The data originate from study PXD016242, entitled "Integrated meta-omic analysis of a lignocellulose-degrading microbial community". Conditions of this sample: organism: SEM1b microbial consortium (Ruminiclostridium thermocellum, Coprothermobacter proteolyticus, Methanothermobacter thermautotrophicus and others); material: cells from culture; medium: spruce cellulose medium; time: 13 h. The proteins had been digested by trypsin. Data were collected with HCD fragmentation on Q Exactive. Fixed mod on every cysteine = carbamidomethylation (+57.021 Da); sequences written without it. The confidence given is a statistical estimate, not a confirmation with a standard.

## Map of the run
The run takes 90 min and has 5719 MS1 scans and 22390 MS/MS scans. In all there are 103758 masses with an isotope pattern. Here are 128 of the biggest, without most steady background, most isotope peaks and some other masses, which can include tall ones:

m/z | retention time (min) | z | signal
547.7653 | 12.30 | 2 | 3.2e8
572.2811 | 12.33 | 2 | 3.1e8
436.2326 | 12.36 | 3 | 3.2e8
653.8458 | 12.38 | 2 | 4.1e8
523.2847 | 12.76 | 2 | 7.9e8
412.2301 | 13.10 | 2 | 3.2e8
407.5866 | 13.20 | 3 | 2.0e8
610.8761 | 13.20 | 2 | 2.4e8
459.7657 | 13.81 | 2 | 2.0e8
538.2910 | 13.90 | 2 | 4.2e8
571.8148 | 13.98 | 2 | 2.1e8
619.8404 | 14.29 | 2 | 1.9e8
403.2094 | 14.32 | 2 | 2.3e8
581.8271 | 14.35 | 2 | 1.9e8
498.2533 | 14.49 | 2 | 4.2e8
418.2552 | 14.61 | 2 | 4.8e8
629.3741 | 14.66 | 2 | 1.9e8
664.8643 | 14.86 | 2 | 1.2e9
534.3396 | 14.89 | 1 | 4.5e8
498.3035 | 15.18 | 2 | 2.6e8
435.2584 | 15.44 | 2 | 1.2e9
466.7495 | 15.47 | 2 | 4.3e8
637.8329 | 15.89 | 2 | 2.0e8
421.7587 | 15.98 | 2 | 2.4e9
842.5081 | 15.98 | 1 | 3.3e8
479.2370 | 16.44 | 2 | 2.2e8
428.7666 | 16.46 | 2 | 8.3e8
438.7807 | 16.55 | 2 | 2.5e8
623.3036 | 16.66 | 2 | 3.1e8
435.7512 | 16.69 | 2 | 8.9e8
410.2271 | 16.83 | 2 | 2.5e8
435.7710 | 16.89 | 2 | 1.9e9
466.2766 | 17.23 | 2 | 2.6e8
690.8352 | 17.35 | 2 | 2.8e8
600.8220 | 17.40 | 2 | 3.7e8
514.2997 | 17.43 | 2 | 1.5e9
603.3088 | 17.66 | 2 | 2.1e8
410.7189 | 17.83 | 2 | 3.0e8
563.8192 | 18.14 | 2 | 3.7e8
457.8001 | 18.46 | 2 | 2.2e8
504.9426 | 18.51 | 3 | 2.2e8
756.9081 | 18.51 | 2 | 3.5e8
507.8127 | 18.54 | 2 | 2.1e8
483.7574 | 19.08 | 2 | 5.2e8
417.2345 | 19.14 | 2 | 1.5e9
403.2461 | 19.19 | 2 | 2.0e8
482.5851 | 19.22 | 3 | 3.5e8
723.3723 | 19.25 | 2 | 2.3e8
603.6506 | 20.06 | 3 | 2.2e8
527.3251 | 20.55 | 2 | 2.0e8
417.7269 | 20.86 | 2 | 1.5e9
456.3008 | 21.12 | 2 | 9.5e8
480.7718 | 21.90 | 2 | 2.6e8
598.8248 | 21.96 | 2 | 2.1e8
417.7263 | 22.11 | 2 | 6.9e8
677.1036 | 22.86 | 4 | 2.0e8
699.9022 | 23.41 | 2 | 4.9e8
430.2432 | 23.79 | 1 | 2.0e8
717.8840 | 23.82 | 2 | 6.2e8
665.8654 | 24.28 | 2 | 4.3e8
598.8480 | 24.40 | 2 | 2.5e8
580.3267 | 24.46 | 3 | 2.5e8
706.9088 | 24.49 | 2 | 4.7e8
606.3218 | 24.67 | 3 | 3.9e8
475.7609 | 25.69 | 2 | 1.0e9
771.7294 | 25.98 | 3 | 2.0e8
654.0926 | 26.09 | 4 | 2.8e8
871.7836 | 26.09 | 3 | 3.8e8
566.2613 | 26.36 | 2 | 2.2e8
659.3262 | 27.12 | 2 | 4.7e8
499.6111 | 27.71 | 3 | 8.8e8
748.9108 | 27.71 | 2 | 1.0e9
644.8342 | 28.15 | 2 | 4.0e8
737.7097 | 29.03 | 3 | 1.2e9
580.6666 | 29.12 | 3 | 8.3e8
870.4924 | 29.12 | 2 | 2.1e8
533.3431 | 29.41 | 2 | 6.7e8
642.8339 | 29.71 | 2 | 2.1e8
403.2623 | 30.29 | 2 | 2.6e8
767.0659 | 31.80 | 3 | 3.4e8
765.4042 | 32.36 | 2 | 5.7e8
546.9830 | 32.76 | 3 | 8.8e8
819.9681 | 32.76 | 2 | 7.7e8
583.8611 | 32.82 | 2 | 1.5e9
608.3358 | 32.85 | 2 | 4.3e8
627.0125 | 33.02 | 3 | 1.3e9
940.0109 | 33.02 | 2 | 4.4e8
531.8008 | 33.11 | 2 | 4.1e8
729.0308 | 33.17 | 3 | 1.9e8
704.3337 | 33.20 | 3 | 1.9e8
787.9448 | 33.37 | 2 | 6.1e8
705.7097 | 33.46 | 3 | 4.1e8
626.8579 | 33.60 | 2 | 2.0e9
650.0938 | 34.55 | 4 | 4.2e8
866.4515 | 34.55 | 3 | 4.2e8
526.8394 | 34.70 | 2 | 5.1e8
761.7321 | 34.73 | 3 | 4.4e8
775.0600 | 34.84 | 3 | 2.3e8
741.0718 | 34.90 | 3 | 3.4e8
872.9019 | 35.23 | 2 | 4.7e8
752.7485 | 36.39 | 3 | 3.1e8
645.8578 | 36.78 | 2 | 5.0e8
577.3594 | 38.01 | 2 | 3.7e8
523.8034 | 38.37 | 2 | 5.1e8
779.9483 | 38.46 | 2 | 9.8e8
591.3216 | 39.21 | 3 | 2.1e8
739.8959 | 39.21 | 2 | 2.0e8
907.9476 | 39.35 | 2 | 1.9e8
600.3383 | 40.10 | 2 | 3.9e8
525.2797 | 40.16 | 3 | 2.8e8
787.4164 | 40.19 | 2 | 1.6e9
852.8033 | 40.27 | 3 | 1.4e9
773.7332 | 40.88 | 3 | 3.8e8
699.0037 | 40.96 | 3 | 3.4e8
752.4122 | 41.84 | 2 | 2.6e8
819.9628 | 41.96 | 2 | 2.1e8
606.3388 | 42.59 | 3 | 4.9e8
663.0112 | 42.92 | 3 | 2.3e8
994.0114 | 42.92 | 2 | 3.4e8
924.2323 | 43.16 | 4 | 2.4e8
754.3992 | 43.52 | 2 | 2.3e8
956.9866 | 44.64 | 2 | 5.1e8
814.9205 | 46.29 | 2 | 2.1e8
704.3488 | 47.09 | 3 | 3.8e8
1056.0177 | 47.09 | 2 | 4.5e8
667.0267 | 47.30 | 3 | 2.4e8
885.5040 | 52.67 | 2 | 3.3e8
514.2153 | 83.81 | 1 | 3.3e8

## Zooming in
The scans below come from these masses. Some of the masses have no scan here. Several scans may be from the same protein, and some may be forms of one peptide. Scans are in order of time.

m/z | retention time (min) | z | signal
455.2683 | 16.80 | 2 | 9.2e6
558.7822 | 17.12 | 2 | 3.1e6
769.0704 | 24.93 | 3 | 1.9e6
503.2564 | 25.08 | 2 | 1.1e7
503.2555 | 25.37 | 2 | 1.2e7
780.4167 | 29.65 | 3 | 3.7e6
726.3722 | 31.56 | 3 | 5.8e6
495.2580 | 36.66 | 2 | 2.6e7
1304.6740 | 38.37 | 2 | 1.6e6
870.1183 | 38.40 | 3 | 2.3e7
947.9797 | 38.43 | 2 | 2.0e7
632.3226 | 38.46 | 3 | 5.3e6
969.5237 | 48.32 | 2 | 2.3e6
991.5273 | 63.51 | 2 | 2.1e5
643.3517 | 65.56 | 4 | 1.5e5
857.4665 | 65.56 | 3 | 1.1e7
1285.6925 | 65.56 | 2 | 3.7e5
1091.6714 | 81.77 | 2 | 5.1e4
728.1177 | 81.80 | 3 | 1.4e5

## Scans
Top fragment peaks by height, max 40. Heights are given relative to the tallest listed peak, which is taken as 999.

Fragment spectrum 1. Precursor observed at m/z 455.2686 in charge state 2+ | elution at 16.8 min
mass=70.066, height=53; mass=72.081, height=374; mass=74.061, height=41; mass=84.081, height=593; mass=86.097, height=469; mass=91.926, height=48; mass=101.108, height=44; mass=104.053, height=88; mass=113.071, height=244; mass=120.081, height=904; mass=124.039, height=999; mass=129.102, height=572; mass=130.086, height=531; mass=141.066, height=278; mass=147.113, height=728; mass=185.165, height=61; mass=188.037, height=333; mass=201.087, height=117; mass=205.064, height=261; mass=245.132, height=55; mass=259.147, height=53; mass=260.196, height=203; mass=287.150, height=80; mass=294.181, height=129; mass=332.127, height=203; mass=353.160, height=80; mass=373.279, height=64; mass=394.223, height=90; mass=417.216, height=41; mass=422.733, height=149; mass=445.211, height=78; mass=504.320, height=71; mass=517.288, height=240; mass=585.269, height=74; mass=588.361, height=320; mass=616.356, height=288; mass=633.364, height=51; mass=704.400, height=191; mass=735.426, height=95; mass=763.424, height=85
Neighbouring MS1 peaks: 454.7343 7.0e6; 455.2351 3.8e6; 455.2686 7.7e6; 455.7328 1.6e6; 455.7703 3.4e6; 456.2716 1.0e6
Labelled peaks: 72.081 [imm V], 84.081 [imm K-NH3], 101.108 [imm K], 120.081 [imm F], 129.102 [y1-H2O], 130.086 [y1-NH3], 147.113 [y1], 259.147 [b4++], 287.150 [b2-NH3], 294.181 [y2], 517.288 [b4], 588.361 [a5], 616.356 [b5], 735.426 [a6], 763.424 [b6]
Rank 1: FRVNVFK
ID confidence: 0.45
Not ruled out: other [0.55]
From: Twitching motility protein (Cthe_1106, A3DEF9, Acetivibrio thermocellus), if the peptide is right

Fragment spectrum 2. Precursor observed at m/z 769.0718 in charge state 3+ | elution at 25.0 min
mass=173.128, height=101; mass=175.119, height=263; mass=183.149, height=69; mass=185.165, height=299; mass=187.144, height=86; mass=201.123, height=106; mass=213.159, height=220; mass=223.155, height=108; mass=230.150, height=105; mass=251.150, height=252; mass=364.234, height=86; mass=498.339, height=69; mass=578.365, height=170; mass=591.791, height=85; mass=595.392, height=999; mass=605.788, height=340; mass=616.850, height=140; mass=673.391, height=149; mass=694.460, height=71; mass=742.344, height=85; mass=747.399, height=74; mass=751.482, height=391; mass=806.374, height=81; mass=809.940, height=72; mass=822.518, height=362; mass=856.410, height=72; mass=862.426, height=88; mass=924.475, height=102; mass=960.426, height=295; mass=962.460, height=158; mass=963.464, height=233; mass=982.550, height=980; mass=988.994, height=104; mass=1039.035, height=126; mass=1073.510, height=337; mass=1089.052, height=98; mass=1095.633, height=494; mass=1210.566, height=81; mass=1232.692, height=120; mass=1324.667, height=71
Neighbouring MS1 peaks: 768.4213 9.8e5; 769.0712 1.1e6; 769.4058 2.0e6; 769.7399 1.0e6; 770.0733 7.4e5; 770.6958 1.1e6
Labelled peaks: 173.128 [internal TV-CO], 175.119 [y1], 201.123 [internal TV], 223.155 [internal LH-CO], 230.150 [b2], 251.150 [internal LH], 364.234 [internal LHI], 498.339 [y4], 578.365 [y5-NH3], 595.392 [y5], 605.788 [b11++], 616.850 [y11++], 673.391 [y12++], 694.460 [y6], 742.344 [b13++], 751.482 [y7], 806.374 [b15++], 809.940 [y15++], 822.518 [y8], 924.475 [y17++], 960.426 [b9], 982.550 [y9], 988.994 [y18++], 1073.510 [b10], 1089.052 [y20++], 1095.633 [y10], 1210.566 [b11], 1232.692 [y11]
Rank 1: KTVENDASDLHICAGVPPIIR
ID confidence: 0.99
From: Twitching motility protein (Cthe_1106, A3DEF9, Acetivibrio thermocellus)

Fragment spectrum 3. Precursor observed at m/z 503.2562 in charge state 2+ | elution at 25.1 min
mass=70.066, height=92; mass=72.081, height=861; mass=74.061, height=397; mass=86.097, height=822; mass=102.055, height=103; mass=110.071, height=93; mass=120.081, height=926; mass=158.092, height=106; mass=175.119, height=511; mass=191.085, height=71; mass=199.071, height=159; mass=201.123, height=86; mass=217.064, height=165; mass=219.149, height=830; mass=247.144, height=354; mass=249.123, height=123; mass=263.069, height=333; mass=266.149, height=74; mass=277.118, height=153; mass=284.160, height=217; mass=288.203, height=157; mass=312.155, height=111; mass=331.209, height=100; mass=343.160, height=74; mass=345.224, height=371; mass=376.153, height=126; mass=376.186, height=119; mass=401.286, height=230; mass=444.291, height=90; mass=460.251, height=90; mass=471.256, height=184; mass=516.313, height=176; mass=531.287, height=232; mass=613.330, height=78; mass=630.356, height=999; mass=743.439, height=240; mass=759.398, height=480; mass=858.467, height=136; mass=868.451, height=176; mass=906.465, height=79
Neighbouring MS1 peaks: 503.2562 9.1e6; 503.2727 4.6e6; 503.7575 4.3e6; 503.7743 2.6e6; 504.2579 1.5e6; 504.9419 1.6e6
Labelled peaks: 86.097 [imm L/I], 158.092 [y1-NH3], 175.119 [y1], 199.071 [b2-CH4SO], 263.069 [b2], 288.203 [y2], 312.155 [b3-CH4SO], 343.160 [internal DIN], 376.153 [b3], 401.286 [y3], 471.256 [parent-CH4SO++], 516.313 [y4], 613.330 [y5-NH3], 630.356 [y5], 743.439 [y6], 858.467 [y7]
Rank 1: M[+15.9949]DINDLLR
ID confidence: 0.99
From: Twitching motility protein (Cthe_1106, A3DEF9, Acetivibrio thermocellus)
Likely co-fragmented peptide: VFEVADLGR, 2+, precursor 503.27. Ions: 247.144 [b2], 345.224 [y3], 376.186 [b3], 460.251 [y4], 531.287 [y5], 759.398 [y7], 906.465 [y8]

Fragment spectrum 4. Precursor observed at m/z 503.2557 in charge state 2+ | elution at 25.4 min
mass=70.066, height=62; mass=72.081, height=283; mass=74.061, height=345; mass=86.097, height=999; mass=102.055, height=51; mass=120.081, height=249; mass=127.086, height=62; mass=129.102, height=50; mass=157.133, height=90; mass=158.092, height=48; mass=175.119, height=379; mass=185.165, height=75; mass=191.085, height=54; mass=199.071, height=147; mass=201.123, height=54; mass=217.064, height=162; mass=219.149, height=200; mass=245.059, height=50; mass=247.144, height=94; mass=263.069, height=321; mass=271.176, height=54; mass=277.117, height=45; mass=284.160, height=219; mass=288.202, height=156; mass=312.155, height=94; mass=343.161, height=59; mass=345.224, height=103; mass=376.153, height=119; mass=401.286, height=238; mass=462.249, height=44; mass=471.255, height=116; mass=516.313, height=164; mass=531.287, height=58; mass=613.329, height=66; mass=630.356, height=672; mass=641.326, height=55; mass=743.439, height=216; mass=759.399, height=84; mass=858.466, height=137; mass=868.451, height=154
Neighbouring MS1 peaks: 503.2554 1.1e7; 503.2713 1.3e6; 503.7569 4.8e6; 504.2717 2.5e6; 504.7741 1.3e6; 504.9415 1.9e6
Same precursor as scan 3 and at about the same time. Shared peaks include scan 3's b3, y1, y2, y3, y4, y5, y6 and y7.
Labelled peaks: 86.097 [imm L/I], 158.092 [y1-NH3], 175.119 [y1], 199.071 [b2-CH4SO], 245.059 [b2-H2O], 263.069 [b2], 271.176 [y2-NH3], 288.202 [y2], 312.155 [b3-CH4SO], 343.161 [internal DIN], 376.153 [b3], 401.286 [y3], 471.255 [parent-CH4SO++], 516.313 [y4], 613.329 [y5-NH3], 630.356 [y5], 743.439 [y6], 858.466 [y7]
Rank 1: M[+15.9949]DINDLLR
ID confidence: 0.99
From: Twitching motility protein (Cthe_1106, A3DEF9, Acetivibrio thermocellus)

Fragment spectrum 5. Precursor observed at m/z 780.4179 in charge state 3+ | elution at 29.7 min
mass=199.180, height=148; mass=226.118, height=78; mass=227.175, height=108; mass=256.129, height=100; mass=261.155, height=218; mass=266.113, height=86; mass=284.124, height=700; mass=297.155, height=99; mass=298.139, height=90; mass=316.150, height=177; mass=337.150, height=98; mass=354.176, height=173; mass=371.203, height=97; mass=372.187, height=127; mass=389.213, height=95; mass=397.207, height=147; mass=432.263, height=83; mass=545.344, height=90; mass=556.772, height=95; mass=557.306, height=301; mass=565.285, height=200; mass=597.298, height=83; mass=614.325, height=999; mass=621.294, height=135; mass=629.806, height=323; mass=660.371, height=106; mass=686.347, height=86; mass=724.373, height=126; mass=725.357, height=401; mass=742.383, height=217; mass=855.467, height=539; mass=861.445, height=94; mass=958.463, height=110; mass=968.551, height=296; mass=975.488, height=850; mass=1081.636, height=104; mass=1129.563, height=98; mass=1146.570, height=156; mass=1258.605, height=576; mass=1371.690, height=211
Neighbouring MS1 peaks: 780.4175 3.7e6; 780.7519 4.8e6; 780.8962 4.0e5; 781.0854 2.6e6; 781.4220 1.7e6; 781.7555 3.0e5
Labelled peaks: -
Rank 1: unknown

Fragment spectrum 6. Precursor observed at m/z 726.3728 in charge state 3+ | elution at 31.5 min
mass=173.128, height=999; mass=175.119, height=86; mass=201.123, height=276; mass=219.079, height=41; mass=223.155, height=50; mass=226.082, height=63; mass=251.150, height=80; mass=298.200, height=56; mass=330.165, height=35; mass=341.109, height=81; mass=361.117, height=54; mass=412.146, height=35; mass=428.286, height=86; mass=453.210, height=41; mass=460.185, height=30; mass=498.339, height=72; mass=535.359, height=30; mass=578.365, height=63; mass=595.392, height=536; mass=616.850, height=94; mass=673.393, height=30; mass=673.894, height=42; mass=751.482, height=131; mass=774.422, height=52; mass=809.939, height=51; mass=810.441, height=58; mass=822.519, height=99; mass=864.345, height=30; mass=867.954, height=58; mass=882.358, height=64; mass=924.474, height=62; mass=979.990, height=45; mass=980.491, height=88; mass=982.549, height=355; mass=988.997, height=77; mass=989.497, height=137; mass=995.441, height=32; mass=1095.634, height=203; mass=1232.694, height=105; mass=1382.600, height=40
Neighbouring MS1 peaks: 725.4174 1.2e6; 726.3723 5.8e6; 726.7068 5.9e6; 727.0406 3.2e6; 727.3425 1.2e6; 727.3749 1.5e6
Compared with scan 2, this peptide measures about 128.10 Da lighter. Shared peaks include scan 2's y9, y10, y11, y11++, y12++, y15++, y17++ and y18++.
Labelled peaks: 173.128 [a2], 175.119 [y1], 201.123 [b2], 223.155 [internal LH-CO], 251.150 [internal LH], 298.200 [y5++], 330.165 [b3], 453.210 [internal SDLH], 498.339 [y4], 578.365 [y5-NH3], 595.392 [y5], 616.850 [y11++], 673.393 [y12++], 673.894 [y12++ iso1], 751.482 [y7], 774.422 [y14++], 809.939 [y15++], 810.441 [y15++ iso1], 822.519 [y8], 924.474 [y17++], 979.990 [y18-H2O++], 980.491 [y18-NH3++], 982.549 [y9], 988.997 [y18++], 989.497 [y18++ iso1], 1095.634 [y10], 1232.694 [y11]
Rank 1: TVENDASDLHICAGVPPIIR
ID confidence: 0.99
From: Twitching motility protein (Cthe_1106, A3DEF9, Acetivibrio thermocellus)

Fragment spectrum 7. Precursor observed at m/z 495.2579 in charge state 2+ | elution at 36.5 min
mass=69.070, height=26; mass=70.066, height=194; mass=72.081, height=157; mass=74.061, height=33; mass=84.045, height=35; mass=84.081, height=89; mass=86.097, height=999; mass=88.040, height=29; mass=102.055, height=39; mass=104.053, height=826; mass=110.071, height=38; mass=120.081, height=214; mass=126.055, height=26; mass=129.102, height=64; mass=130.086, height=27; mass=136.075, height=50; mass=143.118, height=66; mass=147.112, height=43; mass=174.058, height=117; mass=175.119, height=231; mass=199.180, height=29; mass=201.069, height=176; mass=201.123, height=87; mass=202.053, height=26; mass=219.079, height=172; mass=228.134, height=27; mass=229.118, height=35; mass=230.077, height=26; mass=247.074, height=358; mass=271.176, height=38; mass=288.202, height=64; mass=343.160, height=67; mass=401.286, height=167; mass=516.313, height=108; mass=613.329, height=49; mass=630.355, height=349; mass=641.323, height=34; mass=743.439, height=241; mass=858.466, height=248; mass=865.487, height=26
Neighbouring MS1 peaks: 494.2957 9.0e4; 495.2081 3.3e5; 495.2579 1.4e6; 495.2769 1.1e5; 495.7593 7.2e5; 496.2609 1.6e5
Compared with scan 4, the neutral mass is about 16.00 Da lighter. The peaks in common include that scan's y1, y2, y3, y4, y5, y6 and y7. Moved by the same mass: scan 4's b2 to 247.074.
Labelled peaks: 86.097 [imm L/I], 88.040 [imm D], 104.053 [imm M], 175.119 [y1], 201.123 [internal DI-CO], 219.079 [a2], 228.134 [internal IN], 229.118 [internal DI], 230.077 [internal ND], 247.074 [b2], 271.176 [y2-NH3], 288.202 [y2], 343.160 [internal DIN], 401.286 [y3], 516.313 [y4], 613.329 [y5-NH3], 630.355 [y5], 743.439 [y6], 858.466 [y7]
Rank 1: MDINDLLR
ID confidence: 0.99
From: Twitching motility protein (Cthe_1106, A3DEF9, Acetivibrio thermocellus)

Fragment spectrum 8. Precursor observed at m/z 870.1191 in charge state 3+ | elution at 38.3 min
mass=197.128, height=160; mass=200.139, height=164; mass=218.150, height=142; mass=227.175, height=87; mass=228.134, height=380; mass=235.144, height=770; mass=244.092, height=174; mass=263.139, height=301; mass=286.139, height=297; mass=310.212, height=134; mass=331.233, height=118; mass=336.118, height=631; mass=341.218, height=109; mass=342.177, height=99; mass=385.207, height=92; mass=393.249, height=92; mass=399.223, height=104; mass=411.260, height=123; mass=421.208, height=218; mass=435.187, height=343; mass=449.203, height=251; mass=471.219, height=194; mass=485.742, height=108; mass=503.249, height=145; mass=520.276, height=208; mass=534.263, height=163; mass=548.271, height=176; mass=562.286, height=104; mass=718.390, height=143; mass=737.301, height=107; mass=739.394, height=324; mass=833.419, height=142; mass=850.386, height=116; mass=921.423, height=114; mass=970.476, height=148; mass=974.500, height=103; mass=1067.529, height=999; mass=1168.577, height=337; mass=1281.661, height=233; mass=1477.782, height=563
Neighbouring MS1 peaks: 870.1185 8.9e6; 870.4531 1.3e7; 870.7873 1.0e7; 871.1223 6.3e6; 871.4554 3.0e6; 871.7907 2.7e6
Labelled peaks: 197.128 [internal PV], 200.139 [y2-H2O], 218.150 [y2], 227.175 [internal LI], 228.134 [internal IN], 235.144 [a2], 244.092 [internal NE], 263.139 [b2], 286.139 [internal GDL], 310.212 [internal PVL], 331.233 [y3], 336.118 [internal YGD], 341.218 [internal LIN], 342.177 [internal NLN], 399.223 [internal GDLI], 411.260 [internal PVLT], 435.187 [b4], 449.203 [internal YGDL], 471.219 [internal NLNE], 485.742 [y8++], 520.276 [a5], 534.263 [y9++], 548.271 [b5], 718.390 [y6], 737.301 [internal PHDCVQ], 739.394 [y13++], 833.419 [y7], 970.476 [y8], 974.500 [y17++], 1067.529 [y9], 1168.577 [y10], 1281.661 [y11], 1477.782 [y13]
Rank 1: VYGDLINLNEPVLTPHDCVQLAK
ID confidence: 0.99
From: Twitching motility protein (Cthe_1106, A3DEF9, Acetivibrio thermocellus)

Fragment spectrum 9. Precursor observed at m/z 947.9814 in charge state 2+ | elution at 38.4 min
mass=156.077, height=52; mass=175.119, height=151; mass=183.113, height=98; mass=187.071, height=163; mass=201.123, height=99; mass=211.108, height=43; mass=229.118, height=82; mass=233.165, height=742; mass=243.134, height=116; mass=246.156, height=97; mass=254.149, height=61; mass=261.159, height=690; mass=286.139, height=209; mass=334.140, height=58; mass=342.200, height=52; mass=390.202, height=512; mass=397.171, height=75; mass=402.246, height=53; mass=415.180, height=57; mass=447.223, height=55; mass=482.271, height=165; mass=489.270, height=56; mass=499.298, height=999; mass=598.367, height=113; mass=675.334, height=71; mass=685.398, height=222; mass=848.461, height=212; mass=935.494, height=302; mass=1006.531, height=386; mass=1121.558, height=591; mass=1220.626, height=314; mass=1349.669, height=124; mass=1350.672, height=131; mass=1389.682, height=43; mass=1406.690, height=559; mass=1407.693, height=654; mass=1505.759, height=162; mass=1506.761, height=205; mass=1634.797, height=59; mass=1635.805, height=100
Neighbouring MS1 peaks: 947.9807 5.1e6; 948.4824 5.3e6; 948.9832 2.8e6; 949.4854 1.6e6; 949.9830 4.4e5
Labelled peaks: 175.119 [y1], 187.071 [internal GE], 201.123 [internal EV-CO], 211.108 [internal EV-H2O], 229.118 [internal EV], 233.165 [a2], 243.134 [internal LE], 246.156 [y2], 254.149 [internal VPG], 261.159 [b2], 286.139 [internal EVG], 342.200 [internal LEV], 390.202 [b3], 402.246 [y4], 415.180 [internal EVGE], 447.223 [internal YSVP], 482.271 [y5-NH3], 489.270 [b4], 499.298 [y5], 598.367 [y6], 675.334 [b6], 685.398 [y7], 848.461 [y8], 935.494 [y9], 1006.531 [y10], 1121.558 [y11], 1220.626 [y12], 1349.669 [y13], 1350.672 [y13 iso1], 1406.690 [y14], 1407.693 [y14 iso1], 1505.759 [y15], 1506.761 [y15 iso1], 1634.797 [y16], 1635.805 [y16 iso1]
Rank 1: FLEVGEVDASYSVPGVAR
ID confidence: 0.99
From: Twitching motility protein (Cthe_1106, A3DEF9, Acetivibrio thermocellus)

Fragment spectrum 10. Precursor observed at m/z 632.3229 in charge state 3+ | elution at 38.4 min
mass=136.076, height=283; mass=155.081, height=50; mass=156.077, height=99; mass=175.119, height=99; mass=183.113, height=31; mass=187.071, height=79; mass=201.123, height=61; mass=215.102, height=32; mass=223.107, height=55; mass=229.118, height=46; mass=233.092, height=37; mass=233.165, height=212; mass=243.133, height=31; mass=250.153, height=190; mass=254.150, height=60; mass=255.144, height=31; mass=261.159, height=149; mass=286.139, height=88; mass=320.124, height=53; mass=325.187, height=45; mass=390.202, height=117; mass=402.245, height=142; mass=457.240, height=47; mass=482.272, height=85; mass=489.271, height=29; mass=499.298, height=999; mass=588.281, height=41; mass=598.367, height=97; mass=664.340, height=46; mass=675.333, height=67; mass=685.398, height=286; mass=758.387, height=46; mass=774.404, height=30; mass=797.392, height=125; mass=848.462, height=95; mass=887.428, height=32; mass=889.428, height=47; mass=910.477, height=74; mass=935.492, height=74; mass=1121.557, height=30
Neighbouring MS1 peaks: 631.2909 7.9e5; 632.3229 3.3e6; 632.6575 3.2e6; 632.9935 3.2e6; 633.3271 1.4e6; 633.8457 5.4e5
Same neutral mass as scan 9, in a different charge state and at about the same time. The peaks in common include scan 9's y1, y4, y5, y6, y7, y8, y9 and y11.
Labelled peaks: 136.076 [imm Y], 155.081 [internal PG], 175.119 [y1], 187.071 [internal GE], 201.123 [internal EV-CO], 215.102 [internal VD], 229.118 [internal EV], 233.165 [a2], 243.133 [internal LE], 250.153 [y5++], 254.150 [internal VPG], 261.159 [b2], 286.139 [internal EVG], 325.187 [internal PGVA], 390.202 [b3], 402.245 [y4], 482.272 [y5-NH3], 489.271 [b4], 499.298 [y5], 598.367 [y6], 675.333 [b6], 685.398 [y7], 774.404 [b7], 848.462 [y8], 889.428 [b8], 935.492 [y9], 1121.557 [y11]
Rank 1: FLEVGEVDASYSVPGVAR
ID confidence: 0.99
From: Twitching motility protein (Cthe_1106, A3DEF9, Acetivibrio thermocellus)

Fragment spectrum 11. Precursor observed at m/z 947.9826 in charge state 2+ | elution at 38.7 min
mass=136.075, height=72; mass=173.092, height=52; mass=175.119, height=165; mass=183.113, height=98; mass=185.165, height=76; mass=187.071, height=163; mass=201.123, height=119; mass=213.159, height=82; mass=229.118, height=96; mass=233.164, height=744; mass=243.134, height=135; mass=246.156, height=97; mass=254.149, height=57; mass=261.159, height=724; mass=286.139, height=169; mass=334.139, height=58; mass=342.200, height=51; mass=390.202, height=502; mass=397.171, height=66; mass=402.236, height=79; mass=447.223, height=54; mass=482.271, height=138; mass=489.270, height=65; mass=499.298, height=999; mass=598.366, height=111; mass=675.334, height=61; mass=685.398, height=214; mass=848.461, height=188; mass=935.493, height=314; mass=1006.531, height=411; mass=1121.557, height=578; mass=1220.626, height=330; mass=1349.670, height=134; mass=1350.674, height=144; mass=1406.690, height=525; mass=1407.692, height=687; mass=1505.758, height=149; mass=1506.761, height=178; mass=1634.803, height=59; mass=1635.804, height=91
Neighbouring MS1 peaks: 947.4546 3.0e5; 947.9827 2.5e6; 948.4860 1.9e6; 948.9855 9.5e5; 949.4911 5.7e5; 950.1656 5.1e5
The same precursor as scan 9 and at about the same time. Shared peaks include scan 9's y9, y10, y11, y12, y13, y14, y15 and y16.
Labelled peaks: 136.075 [imm Y], 175.119 [y1], 187.071 [internal GE], 201.123 [internal EV-CO], 229.118 [internal EV], 233.164 [a2], 243.134 [internal LE], 246.156 [y2], 254.149 [internal VPG], 261.159 [b2], 286.139 [internal EVG], 342.200 [internal LEV], 390.202 [b3], 447.223 [internal YSVP], 482.271 [y5-NH3], 489.270 [b4], 499.298 [y5], 598.366 [y6], 675.334 [b6], 685.398 [y7], 848.461 [y8], 935.493 [y9], 1006.531 [y10], 1121.557 [y11], 1220.626 [y12], 1349.670 [y13], 1350.674 [y13 iso1], 1406.690 [y14], 1407.692 [y14 iso1], 1505.758 [y15], 1506.761 [y15 iso1], 1634.803 [y16], 1635.804 [y16 iso1]
Rank 1: FLEVGEVDASYSVPGVAR
ID confidence: 0.99
From: Twitching motility protein (Cthe_1106, A3DEF9, Acetivibrio thermocellus)

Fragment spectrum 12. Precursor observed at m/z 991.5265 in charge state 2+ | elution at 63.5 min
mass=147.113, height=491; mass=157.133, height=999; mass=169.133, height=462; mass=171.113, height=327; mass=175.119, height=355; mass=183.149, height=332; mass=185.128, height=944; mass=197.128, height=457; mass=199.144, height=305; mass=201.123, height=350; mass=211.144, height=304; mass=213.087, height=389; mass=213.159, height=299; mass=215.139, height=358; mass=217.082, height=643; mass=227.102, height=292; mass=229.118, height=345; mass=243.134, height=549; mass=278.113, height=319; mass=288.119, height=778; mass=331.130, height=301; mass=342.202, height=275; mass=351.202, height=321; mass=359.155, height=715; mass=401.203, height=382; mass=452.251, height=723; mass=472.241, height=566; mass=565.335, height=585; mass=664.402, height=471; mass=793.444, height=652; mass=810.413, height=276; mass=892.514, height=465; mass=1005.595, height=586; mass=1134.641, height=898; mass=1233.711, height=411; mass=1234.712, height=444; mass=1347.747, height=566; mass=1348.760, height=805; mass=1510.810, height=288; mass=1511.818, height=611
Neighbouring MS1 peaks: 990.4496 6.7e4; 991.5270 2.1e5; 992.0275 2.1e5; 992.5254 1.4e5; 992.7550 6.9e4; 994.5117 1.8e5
Labelled peaks: 147.113 [y1], 157.133 [a2], 185.128 [b2], 197.128 [internal IT-H2O], 201.123 [internal VE-CO], 213.159 [internal LV], 215.139 [internal IT], 217.082 [internal TD], 229.118 [internal VE], 243.134 [internal EL], 278.113 [internal YN], 288.119 [internal TDA], 342.202 [internal VEL], 351.202 [y3], 401.203 [b4], 452.251 [y4], 472.241 [b5], 565.335 [y5], 664.402 [y6], 793.444 [y7], 892.514 [y8], 1005.595 [y9], 1134.641 [y10], 1233.711 [y11], 1234.712 [y11 iso1], 1347.747 [y12], 1348.760 [y12 iso1], 1510.810 [y13]
Rank 1: AITDAYNVELVEVLTGFK
ID confidence: 0.99
From: Phosphoglucomutase (Cthe_1265, A3DEW8, Acetivibrio thermocellus)

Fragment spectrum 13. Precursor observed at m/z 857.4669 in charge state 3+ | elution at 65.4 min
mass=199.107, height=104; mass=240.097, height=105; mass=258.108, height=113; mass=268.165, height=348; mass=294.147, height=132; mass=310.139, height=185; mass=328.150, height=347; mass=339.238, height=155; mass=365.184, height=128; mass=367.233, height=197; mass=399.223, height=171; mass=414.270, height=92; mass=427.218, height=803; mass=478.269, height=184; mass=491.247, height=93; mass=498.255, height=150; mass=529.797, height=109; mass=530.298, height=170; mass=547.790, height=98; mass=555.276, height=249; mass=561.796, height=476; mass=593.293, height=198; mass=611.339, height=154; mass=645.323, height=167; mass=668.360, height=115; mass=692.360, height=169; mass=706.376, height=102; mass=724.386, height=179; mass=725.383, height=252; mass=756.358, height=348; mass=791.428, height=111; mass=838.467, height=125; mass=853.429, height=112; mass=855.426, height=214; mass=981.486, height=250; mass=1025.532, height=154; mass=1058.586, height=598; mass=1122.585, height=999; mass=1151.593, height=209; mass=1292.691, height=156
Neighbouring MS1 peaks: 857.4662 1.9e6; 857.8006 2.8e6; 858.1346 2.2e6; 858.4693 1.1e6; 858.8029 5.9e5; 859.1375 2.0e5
Labelled peaks: 268.165 [internal GLP], 294.147 [y2], 310.139 [internal PTE-H2O], 328.150 [internal PTE], 365.184 [y3], 367.233 [internal PGLV], 414.270 [y4-CH4SO], 427.218 [internal PTEV], 478.269 [y4], 491.247 [internal LVYD], 529.797 [y10-CH4SO++], 530.298 [internal PGLVY], 555.276 [internal PSIEQ], 561.796 [y10++], 593.293 [y5], 611.339 [b6], 645.323 [internal PGLVYD], 668.360 [internal PSIEQL], 692.360 [y6-CH4SO], 756.358 [y6], 791.428 [y7-CH4SO], 855.426 [y7], 1025.532 [y9], 1058.586 [y10-CH4SO], 1122.585 [y10], 1292.691 [y12]
Rank 1: AIPTEVPSIEQLGLPGLVYDLAM[+15.9949]K
ID confidence: 0.90
From: Twitching motility protein (Cthe_1106, A3DEF9, Acetivibrio thermocellus)

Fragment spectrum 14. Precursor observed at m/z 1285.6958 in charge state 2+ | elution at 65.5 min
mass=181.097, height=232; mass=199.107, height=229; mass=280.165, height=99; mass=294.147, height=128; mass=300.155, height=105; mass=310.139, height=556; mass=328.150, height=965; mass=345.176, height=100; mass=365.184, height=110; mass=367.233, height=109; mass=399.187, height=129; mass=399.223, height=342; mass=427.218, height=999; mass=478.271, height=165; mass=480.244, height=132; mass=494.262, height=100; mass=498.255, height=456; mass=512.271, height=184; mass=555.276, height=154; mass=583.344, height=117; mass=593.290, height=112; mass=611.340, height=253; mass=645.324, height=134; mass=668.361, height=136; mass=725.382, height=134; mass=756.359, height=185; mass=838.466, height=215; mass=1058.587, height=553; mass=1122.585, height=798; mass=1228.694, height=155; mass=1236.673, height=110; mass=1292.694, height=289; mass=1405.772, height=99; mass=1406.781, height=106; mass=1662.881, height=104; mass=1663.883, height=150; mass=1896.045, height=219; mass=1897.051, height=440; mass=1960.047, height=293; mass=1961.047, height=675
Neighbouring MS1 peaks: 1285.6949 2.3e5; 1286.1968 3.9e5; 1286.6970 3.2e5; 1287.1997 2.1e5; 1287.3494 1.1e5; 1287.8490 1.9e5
The same neutral mass as scan 13, in a different charge state and at about the same time. The peaks in common include scan 13's b6, y2, y3, y4, y5, y6, y10 and y12.
Labelled peaks: 294.147 [y2], 300.155 [internal DLA], 310.139 [internal PTE-H2O], 328.150 [internal PTE], 365.184 [y3], 367.233 [internal PGLV], 427.218 [internal PTEV], 478.271 [y4], 494.262 [b5-H2O], 512.271 [b5], 555.276 [internal PSIEQ], 583.344 [a6], 593.290 [y5], 611.340 [b6], 645.324 [internal PGLVYD], 668.361 [internal PSIEQL], 756.359 [y6], 1058.587 [y10-CH4SO], 1122.585 [y10], 1228.694 [y12-CH4SO], 1292.694 [y12], 1405.772 [y13], 1406.781 [y13 iso1], 1662.881 [y15], 1663.883 [y15 iso1], 1896.045 [y18-CH4SO], 1897.051 [y18-CH4SO iso1], 1960.047 [y18], 1961.047 [b19-NH3]
Rank 1: AIPTEVPSIEQLGLPGLVYDLAM[+15.9949]K
ID confidence: 0.90
From: Twitching motility protein (Cthe_1106, A3DEF9, Acetivibrio thermocellus)

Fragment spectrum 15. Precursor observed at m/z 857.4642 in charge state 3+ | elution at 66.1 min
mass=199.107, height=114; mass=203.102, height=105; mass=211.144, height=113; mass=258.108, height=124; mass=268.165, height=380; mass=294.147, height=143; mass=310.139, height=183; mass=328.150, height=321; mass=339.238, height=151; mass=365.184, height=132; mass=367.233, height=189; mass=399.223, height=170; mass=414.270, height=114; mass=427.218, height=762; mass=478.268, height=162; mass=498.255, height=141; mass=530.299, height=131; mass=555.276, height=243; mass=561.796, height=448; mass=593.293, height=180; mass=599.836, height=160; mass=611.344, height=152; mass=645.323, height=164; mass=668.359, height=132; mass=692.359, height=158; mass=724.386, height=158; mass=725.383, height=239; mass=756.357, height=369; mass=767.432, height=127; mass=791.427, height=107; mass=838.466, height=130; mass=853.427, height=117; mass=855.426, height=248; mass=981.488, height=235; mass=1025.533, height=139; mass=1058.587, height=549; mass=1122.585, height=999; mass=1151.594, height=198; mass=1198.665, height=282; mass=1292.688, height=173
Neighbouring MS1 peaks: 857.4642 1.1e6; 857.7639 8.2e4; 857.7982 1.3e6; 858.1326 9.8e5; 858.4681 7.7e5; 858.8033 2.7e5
The same neutral mass as scan 14, at another charge. Shared peaks include scan 14's b6, y2, y3, y4, y5, y6, y10 and y12.
Labelled peaks: 268.165 [internal GLP], 294.147 [y2], 310.139 [internal PTE-H2O], 328.150 [internal PTE], 365.184 [y3], 367.233 [internal PGLV], 414.270 [y4-CH4SO], 427.218 [internal PTEV], 478.268 [y4], 530.299 [internal PGLVY], 555.276 [internal PSIEQ], 561.796 [y10++], 593.293 [y5], 611.344 [b6], 645.323 [internal PGLVYD], 668.359 [internal PSIEQL], 692.359 [y6-CH4SO], 756.357 [y6], 791.427 [y7-CH4SO], 855.426 [y7], 1025.533 [y9], 1058.587 [y10-CH4SO], 1122.585 [y10], 1292.688 [y12]
Rank 1: AIPTEVPSIEQLGLPGLVYDLAM[+15.9949]K
ID confidence: 0.90
From: Twitching motility protein (Cthe_1106, A3DEF9, Acetivibrio thermocellus)

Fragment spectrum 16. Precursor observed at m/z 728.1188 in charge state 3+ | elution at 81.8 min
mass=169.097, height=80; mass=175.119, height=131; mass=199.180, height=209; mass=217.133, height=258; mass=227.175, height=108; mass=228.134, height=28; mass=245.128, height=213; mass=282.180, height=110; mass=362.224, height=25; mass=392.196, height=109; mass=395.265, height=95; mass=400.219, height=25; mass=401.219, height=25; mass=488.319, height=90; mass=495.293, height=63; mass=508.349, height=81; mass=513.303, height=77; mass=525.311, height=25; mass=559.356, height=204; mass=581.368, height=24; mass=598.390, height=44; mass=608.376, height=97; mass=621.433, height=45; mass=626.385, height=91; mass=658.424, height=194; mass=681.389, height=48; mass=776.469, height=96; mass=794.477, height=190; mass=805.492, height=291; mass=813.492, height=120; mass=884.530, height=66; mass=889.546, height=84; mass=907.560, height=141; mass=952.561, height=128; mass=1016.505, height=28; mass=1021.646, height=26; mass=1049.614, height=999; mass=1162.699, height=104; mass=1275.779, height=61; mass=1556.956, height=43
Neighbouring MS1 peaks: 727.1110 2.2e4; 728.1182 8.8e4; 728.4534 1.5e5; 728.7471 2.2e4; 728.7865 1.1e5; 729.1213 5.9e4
Labelled peaks: 169.097 [internal PA], 175.119 [y1], 199.180 [a2], 217.133 [internal PF-CO], 227.175 [b2], 245.128 [internal PF], 282.180 [internal LPA], 392.196 [internal PFF], 395.265 [internal LPAI], 488.319 [y4], 495.293 [b6-H2O], 508.349 [internal PAILL], 513.303 [b6], 525.311 [y9++], 559.356 [y5], 598.390 [a7], 608.376 [b7-H2O], 626.385 [b7], 658.424 [y6], 776.469 [b9-H2O], 794.477 [b9], 805.492 [y7], 889.546 [b10-H2O], 907.560 [b10], 952.561 [y8], 1049.614 [y9], 1162.699 [y10], 1275.779 [y11], 1556.956 [y14]
Rank 1: LIAGTGLPAILLPFFVATLVR
ID confidence: 0.99
From: Gnt-II system L-idonate transporter (L-Ido transporter) (COPRO5265_0182, B5Y705, Coprothermobacter proteolyticus)

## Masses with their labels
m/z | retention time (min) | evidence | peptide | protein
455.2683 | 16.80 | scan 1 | FRVNVFK (only a guess) | Twitching motility protein (A3DEF9), if the peptide is right
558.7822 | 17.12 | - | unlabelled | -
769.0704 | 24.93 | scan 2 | KTVENDASDLHICAGVPPIIR | Twitching motility protein (A3DEF9)
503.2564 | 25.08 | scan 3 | M[+15.9949]DINDLLR | Twitching motility protein (A3DEF9)
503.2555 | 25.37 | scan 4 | M[+15.9949]DINDLLR | Twitching motility protein (A3DEF9)
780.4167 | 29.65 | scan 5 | unlabelled | -
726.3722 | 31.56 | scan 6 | TVENDASDLHICAGVPPIIR | Twitching motility protein (A3DEF9)
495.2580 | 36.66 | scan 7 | MDINDLLR | Twitching motility protein (A3DEF9)
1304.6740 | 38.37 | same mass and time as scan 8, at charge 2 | VYGDLINLNEPVLTPHDCVQLAK | Twitching motility protein (A3DEF9)
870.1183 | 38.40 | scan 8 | VYGDLINLNEPVLTPHDCVQLAK | Twitching motility protein (A3DEF9)
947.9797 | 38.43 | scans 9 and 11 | FLEVGEVDASYSVPGVAR | Twitching motility protein (A3DEF9)
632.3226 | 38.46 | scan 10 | FLEVGEVDASYSVPGVAR | Twitching motility protein (A3DEF9)
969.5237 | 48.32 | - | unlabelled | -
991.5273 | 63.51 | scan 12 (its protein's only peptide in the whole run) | AITDAYNVELVEVLTGFK | Phosphoglucomutase (A3DEW8) (rests on one peptide)
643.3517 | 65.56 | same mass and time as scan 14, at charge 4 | AIPTEVPSIEQLGLPGLVYDLAM[+15.9949]K | Twitching motility protein (A3DEF9)
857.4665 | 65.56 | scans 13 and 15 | AIPTEVPSIEQLGLPGLVYDLAM[+15.9949]K | Twitching motility protein (A3DEF9)
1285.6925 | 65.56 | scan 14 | AIPTEVPSIEQLGLPGLVYDLAM[+15.9949]K | Twitching motility protein (A3DEF9)
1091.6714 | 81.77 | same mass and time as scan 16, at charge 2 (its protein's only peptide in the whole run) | LIAGTGLPAILLPFFVATLVR | Gnt-II system L-idonate transporter (L-Ido transporter) (B5Y705) (rests on one peptide)
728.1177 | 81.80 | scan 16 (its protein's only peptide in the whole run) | LIAGTGLPAILLPFFVATLVR | Gnt-II system L-idonate transporter (L-Ido transporter) (B5Y705) (rests on one peptide)

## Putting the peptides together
- Scans 2, 3, 4, 6, 7, 8, 9, 10, 11, 13, 14 and 15: 6 peptides of Twitching motility protein (Cthe_1106, A3DEF9, Acetivibrio thermocellus). These scans cover residues 1-52, 63-80 and 98-121 of its 351 residues. Scan 1 may belong here too.